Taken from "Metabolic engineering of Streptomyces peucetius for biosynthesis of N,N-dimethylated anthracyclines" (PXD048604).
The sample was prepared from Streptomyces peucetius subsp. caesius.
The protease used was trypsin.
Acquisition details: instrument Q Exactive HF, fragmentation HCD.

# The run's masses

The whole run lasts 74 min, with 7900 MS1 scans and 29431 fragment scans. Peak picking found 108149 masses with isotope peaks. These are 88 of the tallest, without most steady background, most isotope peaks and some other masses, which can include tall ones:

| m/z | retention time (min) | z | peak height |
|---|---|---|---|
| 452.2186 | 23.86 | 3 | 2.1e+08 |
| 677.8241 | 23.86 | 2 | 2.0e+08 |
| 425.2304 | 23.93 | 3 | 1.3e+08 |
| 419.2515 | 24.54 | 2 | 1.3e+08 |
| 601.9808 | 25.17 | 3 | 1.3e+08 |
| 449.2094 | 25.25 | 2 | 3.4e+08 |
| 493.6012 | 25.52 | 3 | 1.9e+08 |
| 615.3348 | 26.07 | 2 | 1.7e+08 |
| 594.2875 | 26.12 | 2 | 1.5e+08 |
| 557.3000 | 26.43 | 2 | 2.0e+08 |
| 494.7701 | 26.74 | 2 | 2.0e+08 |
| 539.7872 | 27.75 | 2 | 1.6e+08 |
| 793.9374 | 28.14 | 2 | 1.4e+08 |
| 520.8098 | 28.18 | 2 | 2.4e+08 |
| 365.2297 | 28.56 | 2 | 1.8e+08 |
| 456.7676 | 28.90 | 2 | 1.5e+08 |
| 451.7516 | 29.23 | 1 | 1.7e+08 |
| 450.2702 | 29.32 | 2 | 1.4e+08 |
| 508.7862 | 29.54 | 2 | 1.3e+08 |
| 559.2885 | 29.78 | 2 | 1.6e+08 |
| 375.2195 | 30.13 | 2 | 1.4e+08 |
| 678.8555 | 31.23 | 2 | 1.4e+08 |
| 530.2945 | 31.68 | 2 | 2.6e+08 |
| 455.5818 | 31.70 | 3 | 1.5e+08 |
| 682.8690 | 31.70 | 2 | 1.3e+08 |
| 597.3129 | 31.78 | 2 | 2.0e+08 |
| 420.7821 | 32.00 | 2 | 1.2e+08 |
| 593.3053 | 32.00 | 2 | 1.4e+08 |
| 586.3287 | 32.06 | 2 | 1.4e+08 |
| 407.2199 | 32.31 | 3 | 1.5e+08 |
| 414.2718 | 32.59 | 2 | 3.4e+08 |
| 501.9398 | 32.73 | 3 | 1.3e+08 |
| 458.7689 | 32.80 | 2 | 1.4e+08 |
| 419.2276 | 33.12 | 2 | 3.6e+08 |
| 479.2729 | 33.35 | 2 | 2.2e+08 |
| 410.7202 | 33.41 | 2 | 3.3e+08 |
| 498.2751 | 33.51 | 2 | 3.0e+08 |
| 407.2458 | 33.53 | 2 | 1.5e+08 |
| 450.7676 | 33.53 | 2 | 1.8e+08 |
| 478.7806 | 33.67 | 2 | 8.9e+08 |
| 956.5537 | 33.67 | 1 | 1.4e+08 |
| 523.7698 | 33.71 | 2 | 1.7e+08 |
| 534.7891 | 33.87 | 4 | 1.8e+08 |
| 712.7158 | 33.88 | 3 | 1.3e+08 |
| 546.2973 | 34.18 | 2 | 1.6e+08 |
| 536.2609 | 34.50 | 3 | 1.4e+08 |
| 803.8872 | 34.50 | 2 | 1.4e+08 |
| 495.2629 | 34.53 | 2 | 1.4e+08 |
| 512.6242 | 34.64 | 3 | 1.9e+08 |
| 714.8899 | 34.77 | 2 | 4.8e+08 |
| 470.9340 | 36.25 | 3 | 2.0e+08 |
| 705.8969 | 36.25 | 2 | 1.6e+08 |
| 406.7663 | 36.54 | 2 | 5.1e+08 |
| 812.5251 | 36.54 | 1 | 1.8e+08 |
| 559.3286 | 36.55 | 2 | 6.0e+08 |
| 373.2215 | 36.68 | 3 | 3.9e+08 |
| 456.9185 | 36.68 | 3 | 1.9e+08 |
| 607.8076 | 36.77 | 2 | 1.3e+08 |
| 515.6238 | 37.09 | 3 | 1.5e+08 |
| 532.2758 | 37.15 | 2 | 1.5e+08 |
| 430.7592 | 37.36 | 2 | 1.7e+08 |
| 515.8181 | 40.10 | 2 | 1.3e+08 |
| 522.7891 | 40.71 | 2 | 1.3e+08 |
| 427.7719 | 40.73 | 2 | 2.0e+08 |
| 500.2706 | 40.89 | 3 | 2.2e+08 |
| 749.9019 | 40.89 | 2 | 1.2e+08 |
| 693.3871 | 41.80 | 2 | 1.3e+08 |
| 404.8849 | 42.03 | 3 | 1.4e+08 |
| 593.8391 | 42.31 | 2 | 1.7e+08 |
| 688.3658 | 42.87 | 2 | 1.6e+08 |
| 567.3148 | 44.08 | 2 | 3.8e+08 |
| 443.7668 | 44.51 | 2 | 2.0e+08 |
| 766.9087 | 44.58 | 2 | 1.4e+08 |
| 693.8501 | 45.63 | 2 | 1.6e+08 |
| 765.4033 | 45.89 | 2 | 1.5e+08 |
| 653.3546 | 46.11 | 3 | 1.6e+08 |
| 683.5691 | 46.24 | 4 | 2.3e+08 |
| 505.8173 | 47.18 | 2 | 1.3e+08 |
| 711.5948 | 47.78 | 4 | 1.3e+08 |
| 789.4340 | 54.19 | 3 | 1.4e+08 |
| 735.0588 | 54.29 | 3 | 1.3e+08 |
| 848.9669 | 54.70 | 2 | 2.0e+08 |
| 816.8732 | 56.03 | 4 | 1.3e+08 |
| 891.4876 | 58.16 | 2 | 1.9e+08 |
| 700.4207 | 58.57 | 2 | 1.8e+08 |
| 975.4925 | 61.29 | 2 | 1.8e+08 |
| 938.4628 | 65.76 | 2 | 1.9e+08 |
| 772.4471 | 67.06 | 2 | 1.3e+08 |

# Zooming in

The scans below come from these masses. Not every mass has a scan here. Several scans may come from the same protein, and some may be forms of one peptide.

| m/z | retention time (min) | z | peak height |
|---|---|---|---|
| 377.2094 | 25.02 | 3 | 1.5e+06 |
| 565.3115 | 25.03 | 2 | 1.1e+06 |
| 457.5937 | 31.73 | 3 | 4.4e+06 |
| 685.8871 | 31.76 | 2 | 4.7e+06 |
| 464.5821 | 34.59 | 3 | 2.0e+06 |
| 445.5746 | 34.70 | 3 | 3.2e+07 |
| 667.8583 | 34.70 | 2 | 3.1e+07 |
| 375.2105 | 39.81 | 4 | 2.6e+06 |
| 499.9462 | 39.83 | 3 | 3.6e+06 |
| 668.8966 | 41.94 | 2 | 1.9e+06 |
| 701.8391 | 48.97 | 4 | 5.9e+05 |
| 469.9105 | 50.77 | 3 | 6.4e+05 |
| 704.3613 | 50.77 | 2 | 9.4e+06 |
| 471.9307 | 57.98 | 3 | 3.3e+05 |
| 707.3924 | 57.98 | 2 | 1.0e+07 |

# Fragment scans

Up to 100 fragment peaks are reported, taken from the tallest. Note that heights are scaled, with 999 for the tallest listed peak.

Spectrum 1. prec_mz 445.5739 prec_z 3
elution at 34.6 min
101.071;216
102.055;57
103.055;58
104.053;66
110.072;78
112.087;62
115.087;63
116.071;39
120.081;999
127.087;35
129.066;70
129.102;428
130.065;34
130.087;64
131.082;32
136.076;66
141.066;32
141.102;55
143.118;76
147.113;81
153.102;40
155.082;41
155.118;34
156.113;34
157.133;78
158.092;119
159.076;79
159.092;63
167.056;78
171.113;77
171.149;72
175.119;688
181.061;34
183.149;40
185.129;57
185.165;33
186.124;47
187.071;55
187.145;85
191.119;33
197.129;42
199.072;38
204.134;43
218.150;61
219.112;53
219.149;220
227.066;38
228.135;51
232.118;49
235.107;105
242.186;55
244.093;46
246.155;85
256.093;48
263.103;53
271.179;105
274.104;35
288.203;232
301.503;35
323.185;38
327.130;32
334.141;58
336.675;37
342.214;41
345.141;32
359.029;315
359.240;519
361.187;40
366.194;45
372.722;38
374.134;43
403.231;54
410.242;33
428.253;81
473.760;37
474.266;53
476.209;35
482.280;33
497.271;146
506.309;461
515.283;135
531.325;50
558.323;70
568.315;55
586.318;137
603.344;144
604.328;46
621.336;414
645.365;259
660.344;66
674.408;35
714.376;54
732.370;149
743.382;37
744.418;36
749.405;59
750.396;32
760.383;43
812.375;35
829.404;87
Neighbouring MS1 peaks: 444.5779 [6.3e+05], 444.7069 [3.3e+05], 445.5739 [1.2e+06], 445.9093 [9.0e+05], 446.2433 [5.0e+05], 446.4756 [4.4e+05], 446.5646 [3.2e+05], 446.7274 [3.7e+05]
Labelled peaks:
175.119  y1+ +R
288.203  y2+ +L
359.240  y3+ +A
506.309  y4+ +F
621.336  y5+ +D
242.186  b2+ +KL
428.253  b4+ +GE
515.283  b5+ +S
586.318  b6+ +A
714.376  b7+ +Q
829.404  b8+ +D
158.092  y1-NH3+
271.179  y2-NH3+
342.214  y3-NH3+
732.370  y6-NH3+
366.194  y6-H2O++
141.102  b3-H2O++
410.242  b4-H2O+
497.271  b5-H2O+
812.375  b8-NH3+
558.323  a6+
131.082  int(SA-CO)
141.066  int(SA-H2O)
143.118  int(LG-CO)
157.133  int(AL-CO)
159.076  int(SA)
171.113  int(LG)
185.129  int(AL)
187.071  int(GE)
191.119  int(FA-CO)
219.112  int(FA)
235.107  int(DF-CO)
244.093  int(QD)
256.093  int(GES-H2O)
263.103  int(DF)
274.104  int(GES)
334.141  int(DFA)
345.141  int(GESA)
101.071  Q immonium
102.055  E immonium
112.087  R-NH3 immonium
120.081  F immonium
Sequence: KLGESAQDFALR 0.85; else KIGESAQDFALR 0.15
The I/L forms fit the peaks equally well.

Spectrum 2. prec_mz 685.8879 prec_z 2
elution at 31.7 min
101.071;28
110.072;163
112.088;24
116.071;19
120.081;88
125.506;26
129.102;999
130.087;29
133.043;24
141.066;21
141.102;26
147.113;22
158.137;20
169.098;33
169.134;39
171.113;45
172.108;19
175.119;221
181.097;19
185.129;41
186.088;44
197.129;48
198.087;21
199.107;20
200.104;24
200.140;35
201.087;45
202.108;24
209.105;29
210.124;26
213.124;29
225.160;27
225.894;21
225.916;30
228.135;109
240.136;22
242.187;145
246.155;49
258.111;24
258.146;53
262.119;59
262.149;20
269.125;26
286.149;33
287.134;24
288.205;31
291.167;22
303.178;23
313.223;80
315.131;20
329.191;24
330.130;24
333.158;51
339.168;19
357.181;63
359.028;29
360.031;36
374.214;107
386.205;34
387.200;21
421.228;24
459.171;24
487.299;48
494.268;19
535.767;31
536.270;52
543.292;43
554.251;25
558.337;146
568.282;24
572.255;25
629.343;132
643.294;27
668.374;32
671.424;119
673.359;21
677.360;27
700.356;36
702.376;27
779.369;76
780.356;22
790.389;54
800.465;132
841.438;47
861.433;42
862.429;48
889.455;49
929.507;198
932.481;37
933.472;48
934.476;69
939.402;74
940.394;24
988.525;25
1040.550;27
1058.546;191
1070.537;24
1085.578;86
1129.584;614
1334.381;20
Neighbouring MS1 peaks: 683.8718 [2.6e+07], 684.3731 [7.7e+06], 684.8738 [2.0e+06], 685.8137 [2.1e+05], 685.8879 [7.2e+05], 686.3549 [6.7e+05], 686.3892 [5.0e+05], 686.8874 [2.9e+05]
Labelled peaks:
175.119  y1+ +R
303.178  y2+ +Q
374.214  y3+ +A
487.299  y4+ +I
558.337  y5+ +A
671.424  y6+ +I
800.465  y7+ +E
929.507  y8+ +E
1058.546  y9+ +E
1129.584  y10+ +A
629.343  y11++ +K
242.187  b2+ +LK
313.223  b3+ +A
700.356  b6+ +EEE
286.149  y2-NH3+
1040.550  y9-H2O+
225.160  b2-NH3+
330.130  int(AEE)
459.171  int(AEEE)
101.071  Q immonium
112.088  R-NH3 immonium
Sequence: LKAEEEIAIAQR 0.99
Probably co-isolated: ANTPVVGWDEKR/2 at m/z 686.36, with b2+ 186.088, b3+ 287.134, y6+ 790.389, y7+ 889.455, y8+ 988.525, y9+ 1085.578

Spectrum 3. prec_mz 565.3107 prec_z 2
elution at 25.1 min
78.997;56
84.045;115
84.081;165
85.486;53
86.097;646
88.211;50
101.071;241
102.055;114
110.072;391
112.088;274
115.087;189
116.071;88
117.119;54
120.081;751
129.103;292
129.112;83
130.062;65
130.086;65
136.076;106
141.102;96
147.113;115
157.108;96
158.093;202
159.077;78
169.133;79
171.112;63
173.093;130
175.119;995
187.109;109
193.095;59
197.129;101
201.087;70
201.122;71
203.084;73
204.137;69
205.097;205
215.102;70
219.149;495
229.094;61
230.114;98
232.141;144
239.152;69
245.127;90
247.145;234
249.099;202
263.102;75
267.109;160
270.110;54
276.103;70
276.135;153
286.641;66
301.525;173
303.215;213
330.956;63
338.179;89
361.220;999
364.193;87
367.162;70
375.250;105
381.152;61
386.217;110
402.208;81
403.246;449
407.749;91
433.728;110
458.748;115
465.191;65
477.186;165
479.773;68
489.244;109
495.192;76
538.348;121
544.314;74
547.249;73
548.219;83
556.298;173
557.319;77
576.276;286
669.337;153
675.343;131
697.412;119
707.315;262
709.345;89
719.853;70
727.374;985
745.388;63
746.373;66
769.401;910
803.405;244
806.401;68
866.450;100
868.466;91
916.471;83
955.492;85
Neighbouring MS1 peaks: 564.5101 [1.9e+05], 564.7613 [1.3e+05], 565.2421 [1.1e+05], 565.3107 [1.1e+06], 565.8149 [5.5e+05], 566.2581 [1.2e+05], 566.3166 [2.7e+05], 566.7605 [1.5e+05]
Labelled peaks:
175.119  y1+ +R
361.220  y3+ +VS
727.374  y7+
364.193  y7++
247.145  b2+ +FV
403.246  b3+ +R
557.319  b5+ +PG
769.401  b7+ +PD
868.466  b8+ +V
955.492  b9+ +S
157.108  y1-H2O+
158.093  y1-NH3+
245.127  y2-NH3+
866.450  y8-NH3+
433.728  y8-NH3++
386.217  b3-NH3+
219.149  a2+
375.250  a3+
556.298  precursor-H2O++
187.109  int(VS)
215.102  int(DV)
270.110  int(GPD)
367.162  int(PGPD)
112.088  R-NH3 immonium
120.081  F immonium
129.112  R immonium
Sequence: FVRPGPDVSR 0.99

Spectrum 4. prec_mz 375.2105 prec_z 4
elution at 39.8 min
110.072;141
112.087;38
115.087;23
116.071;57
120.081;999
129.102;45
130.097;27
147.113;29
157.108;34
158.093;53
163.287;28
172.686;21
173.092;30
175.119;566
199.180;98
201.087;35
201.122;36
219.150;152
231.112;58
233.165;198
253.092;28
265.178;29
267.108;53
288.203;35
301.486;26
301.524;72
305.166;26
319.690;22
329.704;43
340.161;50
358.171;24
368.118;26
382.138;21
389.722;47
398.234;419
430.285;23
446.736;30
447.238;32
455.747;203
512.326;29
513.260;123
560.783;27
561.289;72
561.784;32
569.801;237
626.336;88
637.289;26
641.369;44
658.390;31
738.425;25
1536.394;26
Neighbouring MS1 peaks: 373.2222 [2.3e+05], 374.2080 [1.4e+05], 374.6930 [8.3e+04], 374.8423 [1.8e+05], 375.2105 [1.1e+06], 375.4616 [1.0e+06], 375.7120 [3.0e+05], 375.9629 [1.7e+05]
Labelled peaks:
175.119  y1+ +R
430.285  y3+ +VR
265.178  y4++ +V
658.390  y5+ +E
329.704  y5++
398.234  y6++ +H
455.747  y7++ +D
513.260  y8++ +D
569.801  y9++ +L
626.336  y10++ +L
157.108  y1-H2O+
158.093  y1-NH3+
512.326  y4-NH3+
641.369  y5-NH3+
389.722  y6-NH3++
446.736  y7-H2O++
447.238  y7-NH3++
561.289  y9-NH3++
219.150  a2+
253.092  int(DH)
267.108  int(HE)
368.118  int(DDH)
382.138  int(DHE)
110.072  H immonium
112.087  R-NH3 immonium
120.081  F immonium
Sequence: VFLLDDHEVVRR 0.99

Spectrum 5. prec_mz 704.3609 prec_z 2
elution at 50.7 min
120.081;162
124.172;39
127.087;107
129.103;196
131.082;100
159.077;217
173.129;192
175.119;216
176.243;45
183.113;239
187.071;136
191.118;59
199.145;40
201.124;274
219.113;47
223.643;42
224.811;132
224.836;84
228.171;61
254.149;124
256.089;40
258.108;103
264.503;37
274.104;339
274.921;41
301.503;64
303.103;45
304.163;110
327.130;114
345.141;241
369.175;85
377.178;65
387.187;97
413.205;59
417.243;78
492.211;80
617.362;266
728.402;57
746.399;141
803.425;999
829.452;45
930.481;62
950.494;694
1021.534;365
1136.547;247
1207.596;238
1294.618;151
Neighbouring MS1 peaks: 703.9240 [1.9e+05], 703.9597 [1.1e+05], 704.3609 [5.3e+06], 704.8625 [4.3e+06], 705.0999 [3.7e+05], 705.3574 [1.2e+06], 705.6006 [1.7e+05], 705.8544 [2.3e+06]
Labelled peaks:
175.119  y1+ +R
304.163  y2+ +E
417.243  y3+ +I
617.362  y5+ +SL
746.399  y6+ +E
803.425  y7+ +G
950.494  y8+ +F
1021.534  y9+ +A
1136.547  y10+ +D
1207.596  y11+ +A
1294.618  y12+ +S
201.124  b2+ +IS
387.187  b4+ +AD
728.402  y6-H2O+
183.113  b2-H2O+
254.149  b3-H2O+
369.175  b4-H2O+
173.129  a2+
131.082  int(SA-CO)
159.077  int(SA)
187.071  int(AD)
191.118  int(AF-CO)
219.113  int(AF)
258.108  int(ADA)
274.104  int(SAD)
345.141  int(SADA)
120.081  F immonium
Sequence: ISADAFGESLIER 0.99

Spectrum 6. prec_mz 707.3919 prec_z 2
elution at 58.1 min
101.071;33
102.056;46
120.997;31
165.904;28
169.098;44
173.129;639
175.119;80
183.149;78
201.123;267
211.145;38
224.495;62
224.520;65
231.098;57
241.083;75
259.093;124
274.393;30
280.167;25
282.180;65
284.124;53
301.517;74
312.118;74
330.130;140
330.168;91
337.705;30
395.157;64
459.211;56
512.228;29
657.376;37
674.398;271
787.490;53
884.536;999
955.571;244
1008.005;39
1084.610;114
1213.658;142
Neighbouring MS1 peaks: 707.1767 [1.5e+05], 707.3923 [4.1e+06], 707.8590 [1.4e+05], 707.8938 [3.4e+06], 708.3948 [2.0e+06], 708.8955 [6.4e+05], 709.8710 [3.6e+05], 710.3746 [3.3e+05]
Labelled peaks:
175.119  y1+ +R
674.398  y6+
337.705  y6++
787.490  y7+ +L
884.536  y8+ +P
955.571  y9+ +A
1084.610  y10+ +E
1213.658  y11+ +E
201.123  b2+ +TV
330.168  b3+ +E
459.211  b4+ +E
657.376  y6-NH3+
512.228  b5-H2O+
173.129  a2+
169.098  int(AP)
183.149  int(PL-CO)
211.145  int(PL)
231.098  int(EE-CO)
241.083  int(EE-H2O)
259.093  int(EE)
282.180  int(APL)
312.118  int(EEA-H2O)
330.130  int(EEA)
102.056  E immonium
Sequence: TVEEAPLPALFAR 0.99

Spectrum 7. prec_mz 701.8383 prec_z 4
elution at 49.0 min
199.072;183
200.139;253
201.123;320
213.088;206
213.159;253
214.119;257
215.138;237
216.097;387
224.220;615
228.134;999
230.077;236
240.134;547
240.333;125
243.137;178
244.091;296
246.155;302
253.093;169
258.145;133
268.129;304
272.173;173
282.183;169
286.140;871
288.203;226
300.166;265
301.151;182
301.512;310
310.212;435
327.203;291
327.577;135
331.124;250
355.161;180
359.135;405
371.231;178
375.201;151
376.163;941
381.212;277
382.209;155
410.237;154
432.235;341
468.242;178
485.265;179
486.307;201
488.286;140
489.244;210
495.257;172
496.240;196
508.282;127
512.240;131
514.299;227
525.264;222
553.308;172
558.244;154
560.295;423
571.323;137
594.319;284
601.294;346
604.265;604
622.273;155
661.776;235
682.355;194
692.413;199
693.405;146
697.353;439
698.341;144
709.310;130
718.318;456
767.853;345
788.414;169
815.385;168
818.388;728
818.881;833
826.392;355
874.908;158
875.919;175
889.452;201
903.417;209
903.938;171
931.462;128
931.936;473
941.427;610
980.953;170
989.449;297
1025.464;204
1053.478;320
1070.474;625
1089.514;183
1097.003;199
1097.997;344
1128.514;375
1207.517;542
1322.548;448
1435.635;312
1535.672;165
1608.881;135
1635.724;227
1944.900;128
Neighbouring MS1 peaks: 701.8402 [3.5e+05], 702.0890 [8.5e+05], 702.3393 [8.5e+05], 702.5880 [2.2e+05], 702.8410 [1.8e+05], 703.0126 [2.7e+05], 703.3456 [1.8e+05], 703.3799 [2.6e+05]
Labelled peaks:
246.155  y2+ +AR
432.235  y3+ +W
560.295  y4+ +Q
697.353  y5+ +H
826.392  y6+ +E
941.427  y7+ +D
1070.474  y8+ +E
1207.517  y9+ +H
604.265  y9++
1322.548  y10+ +D
661.776  y10++
1435.635  y11+ +I
718.318  y11++
767.853  y12++ +V
512.240  y12+++
1635.724  y13+ +T
818.388  y13++
874.908  y14++ +L
903.417  y15++ +G
931.936  y16++ +G
989.449  y17++ +D
1053.478  y19++ +GA
1097.003  y20++ +S
286.140  b3+ +EGV
709.310  y11-H2O++
268.129  b3-H2O+
381.212  b4-H2O+
495.257  b5-H2O+
496.240  b5-NH3+
594.319  b6-H2O+
980.953  b20-H2O++
258.145  a3+
200.139  int(LN-CO)
201.123  int(TV)
213.159  int(VL)
214.119  int(NV)
215.138  int(LT)
216.097  int(SGA)
228.134  int(LN)
230.077  int(DGG)
244.091  int(GAD)
253.093  int(DH)
301.151  int(NVS)
327.203  int(VLN)
331.124  int(SGAD)
371.231  int(GLTV)
Sequence: EGVLNVSGADGGLTVIDHEDEHQWAR 0.99

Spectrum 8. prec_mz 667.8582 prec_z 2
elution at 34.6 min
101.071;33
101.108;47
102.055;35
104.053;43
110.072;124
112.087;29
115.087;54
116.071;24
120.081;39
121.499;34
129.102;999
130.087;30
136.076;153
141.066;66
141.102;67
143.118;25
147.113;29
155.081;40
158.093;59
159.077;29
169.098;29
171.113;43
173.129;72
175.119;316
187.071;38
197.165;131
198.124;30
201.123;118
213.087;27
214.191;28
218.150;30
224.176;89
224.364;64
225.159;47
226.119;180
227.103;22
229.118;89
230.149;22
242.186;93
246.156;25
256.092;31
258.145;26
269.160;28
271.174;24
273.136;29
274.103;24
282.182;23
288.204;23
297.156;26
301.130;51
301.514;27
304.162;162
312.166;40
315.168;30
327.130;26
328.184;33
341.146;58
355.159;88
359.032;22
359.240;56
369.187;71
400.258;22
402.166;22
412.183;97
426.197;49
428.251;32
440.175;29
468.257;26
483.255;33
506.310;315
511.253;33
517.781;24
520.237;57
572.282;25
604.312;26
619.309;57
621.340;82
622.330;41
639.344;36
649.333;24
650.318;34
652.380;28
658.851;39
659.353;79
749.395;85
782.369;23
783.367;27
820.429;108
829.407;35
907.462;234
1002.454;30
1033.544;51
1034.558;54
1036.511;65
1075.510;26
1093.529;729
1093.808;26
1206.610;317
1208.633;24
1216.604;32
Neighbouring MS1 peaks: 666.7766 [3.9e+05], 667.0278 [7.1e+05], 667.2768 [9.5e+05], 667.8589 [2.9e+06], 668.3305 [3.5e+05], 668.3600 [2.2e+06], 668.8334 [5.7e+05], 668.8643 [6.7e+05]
The same neutral mass as scan 1, in a different charge state and at about the same time. Recurring here: that scan's b2+, b4+, b8+, y1+, y2+, y3+, y4+ and y5+.
Labelled peaks:
175.119  y1+ +R
288.204  y2+ +L
359.240  y3+ +A
506.310  y4+ +F
621.340  y5+ +D
749.395  y6+ +Q
820.429  y7+ +A
907.462  y8+ +S
1036.511  y9+ +E
1093.529  y10+ +G
1206.610  y11+ +L
242.186  b2+ +KL
428.251  b4+ +GE
829.407  b8+
158.093  y1-NH3+
271.174  y2-NH3+
604.312  y5-NH3+
1075.510  y10-H2O+
224.176  b2-H2O+
225.159  b2-NH3+
282.182  b3-NH3+
572.282  b11-NH3++
101.108  a1+
214.191  a2+
400.258  a4+
658.851  precursor-H2O++
141.066  int(SA-H2O)
143.118  int(LG-CO)
159.077  int(SA)
171.113  int(LG)
187.071  int(GE)
256.092  int(GES-H2O)
274.103  int(GES)
402.166  int(SAQD)
101.071  Q immonium
102.055  E immonium
112.087  R-NH3 immonium
120.081  F immonium
Sequence: KLGESAQDFALR 0.85; else KIGESAQDFALR 0.15
The I/L forms fit the peaks equally well.

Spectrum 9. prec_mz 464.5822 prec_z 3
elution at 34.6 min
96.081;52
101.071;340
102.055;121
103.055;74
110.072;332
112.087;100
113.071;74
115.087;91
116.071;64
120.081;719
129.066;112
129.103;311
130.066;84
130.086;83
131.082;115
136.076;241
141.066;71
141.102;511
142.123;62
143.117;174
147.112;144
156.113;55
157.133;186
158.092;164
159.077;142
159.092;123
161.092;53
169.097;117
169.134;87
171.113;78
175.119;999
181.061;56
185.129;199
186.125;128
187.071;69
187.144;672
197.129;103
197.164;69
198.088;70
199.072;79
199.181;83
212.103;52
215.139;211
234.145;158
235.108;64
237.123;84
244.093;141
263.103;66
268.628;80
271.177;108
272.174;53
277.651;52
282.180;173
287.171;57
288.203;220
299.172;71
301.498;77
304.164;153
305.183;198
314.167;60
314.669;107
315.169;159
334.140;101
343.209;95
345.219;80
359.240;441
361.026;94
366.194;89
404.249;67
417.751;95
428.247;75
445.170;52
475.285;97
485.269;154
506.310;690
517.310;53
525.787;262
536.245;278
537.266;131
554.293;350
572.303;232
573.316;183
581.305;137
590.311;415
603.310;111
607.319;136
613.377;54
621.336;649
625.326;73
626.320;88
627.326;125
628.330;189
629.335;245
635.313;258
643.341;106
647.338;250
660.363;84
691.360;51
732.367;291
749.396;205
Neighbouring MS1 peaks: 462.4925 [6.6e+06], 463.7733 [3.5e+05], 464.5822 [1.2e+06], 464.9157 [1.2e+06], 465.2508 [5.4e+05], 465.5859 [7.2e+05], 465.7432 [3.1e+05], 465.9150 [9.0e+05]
Relative to scan 8, the neutral mass is about 57.02 Da heavier. The peaks in common include scan 8's y1+, y2+, y3+, y4+, y5+ and y6+. Shifted by that mass: scan 8's b4+ to 485.269.
Labelled peaks:
175.119  y1+ +R
288.203  y2+ +L
359.240  y3+ +A
506.310  y4+ +F
621.336  y5+ +D
749.396  y6+ +Q
186.125  b1+ +(cam)-K
485.269  b4+ +LGE
572.303  b5+ +S
643.341  b6+ +A
158.092  y1-NH3+
271.177  y2-NH3+
732.367  y6-NH3+
366.194  y6-H2O++
282.180  b2-NH3+
141.102  b2-H2O++
554.293  b5-H2O+
277.651  b5-H2O++
625.326  b6-H2O+
626.320  b6-NH3+
334.140  int(DFA)
101.071  Q immonium
102.055  E immonium
112.087  R-NH3 immonium
120.081  F immonium
Sequence: (cam)-KLGESAQDFALR 0.75; else (cam)-KIGESAQDFALR 0.10
The I/L forms fit the peaks equally well.

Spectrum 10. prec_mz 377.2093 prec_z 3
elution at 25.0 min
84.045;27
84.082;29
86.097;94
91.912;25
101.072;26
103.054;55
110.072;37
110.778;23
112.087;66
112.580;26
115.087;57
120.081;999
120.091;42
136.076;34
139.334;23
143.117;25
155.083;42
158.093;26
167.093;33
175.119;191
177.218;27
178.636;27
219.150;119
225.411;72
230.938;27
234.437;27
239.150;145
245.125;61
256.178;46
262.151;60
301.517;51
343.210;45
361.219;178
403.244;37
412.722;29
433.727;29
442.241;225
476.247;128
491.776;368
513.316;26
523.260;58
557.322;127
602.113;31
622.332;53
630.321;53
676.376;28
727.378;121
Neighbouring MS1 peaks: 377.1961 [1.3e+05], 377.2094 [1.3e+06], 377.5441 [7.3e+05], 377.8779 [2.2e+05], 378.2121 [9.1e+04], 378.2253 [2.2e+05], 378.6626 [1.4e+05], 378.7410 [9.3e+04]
The same neutral mass as scan 3, at another charge and at about the same time. Recurring here: that scan's b3+, b5+, y1+, y3+ and y7+.
Labelled peaks:
175.119  y1+ +R
262.151  y2+ +S
361.219  y3+ +V
476.247  y4+ +D
630.321  y6+ +GP
727.378  y7+ +P
442.241  y8++ +R
491.776  y9++ +V
403.244  b3+ +FVR
557.322  b5+ +PG
158.093  y1-NH3+
245.125  y2-NH3+
343.210  y3-H2O+
433.727  y8-NH3++
219.150  a2+
155.083  int(PG)
256.178  int(VR)
112.087  R-NH3 immonium
120.081  F immonium
Sequence: FVRPGPDVSR 0.99

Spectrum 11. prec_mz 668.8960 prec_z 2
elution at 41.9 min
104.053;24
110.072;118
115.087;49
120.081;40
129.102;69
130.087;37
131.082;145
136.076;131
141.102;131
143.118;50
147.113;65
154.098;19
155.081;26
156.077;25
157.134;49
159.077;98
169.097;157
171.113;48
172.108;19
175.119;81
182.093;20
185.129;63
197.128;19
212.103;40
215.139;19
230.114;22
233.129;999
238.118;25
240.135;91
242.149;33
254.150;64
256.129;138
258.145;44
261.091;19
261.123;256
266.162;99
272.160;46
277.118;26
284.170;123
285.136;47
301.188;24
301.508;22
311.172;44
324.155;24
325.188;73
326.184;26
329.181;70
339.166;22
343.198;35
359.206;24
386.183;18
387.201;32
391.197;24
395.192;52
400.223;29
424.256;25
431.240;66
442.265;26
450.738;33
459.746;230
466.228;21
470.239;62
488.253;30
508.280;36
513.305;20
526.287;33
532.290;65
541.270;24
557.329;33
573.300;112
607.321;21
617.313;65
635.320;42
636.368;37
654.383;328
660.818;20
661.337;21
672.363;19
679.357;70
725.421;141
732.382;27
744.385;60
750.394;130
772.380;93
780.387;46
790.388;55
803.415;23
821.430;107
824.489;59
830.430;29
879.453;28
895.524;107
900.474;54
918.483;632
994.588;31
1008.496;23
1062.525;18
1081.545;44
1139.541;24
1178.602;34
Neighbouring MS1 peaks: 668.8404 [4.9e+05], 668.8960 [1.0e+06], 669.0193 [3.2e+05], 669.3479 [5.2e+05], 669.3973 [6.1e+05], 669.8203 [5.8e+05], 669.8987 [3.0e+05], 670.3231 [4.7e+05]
Labelled peaks:
147.113  y1+ +K
557.329  y5+
654.383  y6+ +P
725.421  y7+ +A
824.489  y8+ +V
895.524  y9+ +A
994.588  y10+ +V
185.129  b2+ +LA
272.160  b3+ +S
343.198  b4+ +A
442.265  b5+ +V
513.305  b6+ +A
129.102  y1-H2O+
130.087  y1-NH3+
636.368  y6-H2O+
254.150  b3-H2O+
325.188  b4-H2O+
424.256  b5-H2O+
157.134  a2+
Sequence: LASAVAVAPPEALK 0.99

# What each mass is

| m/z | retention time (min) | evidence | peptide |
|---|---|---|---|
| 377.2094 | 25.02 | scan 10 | FVRPGPDVSR |
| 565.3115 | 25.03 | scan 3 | FVRPGPDVSR |
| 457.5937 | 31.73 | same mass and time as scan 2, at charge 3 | LKAEEEIAIAQR |
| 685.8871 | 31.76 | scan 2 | LKAEEEIAIAQR |
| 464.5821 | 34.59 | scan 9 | (cam)-KLGESAQDFALR (I or L uncertain) |
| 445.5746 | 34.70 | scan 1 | KLGESAQDFALR |
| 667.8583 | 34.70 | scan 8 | KLGESAQDFALR |
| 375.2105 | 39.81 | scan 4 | VFLLDDHEVVRR |
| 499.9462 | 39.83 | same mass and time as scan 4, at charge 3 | VFLLDDHEVVRR |
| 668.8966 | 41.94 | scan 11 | LASAVAVAPPEALK |
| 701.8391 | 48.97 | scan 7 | EGVLNVSGADGGLTVIDHEDEHQWAR |
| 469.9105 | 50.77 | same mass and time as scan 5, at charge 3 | ISADAFGESLIER |
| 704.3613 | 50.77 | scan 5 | ISADAFGESLIER |
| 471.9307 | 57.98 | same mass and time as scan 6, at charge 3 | TVEEAPLPALFAR |
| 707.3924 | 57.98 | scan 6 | TVEEAPLPALFAR |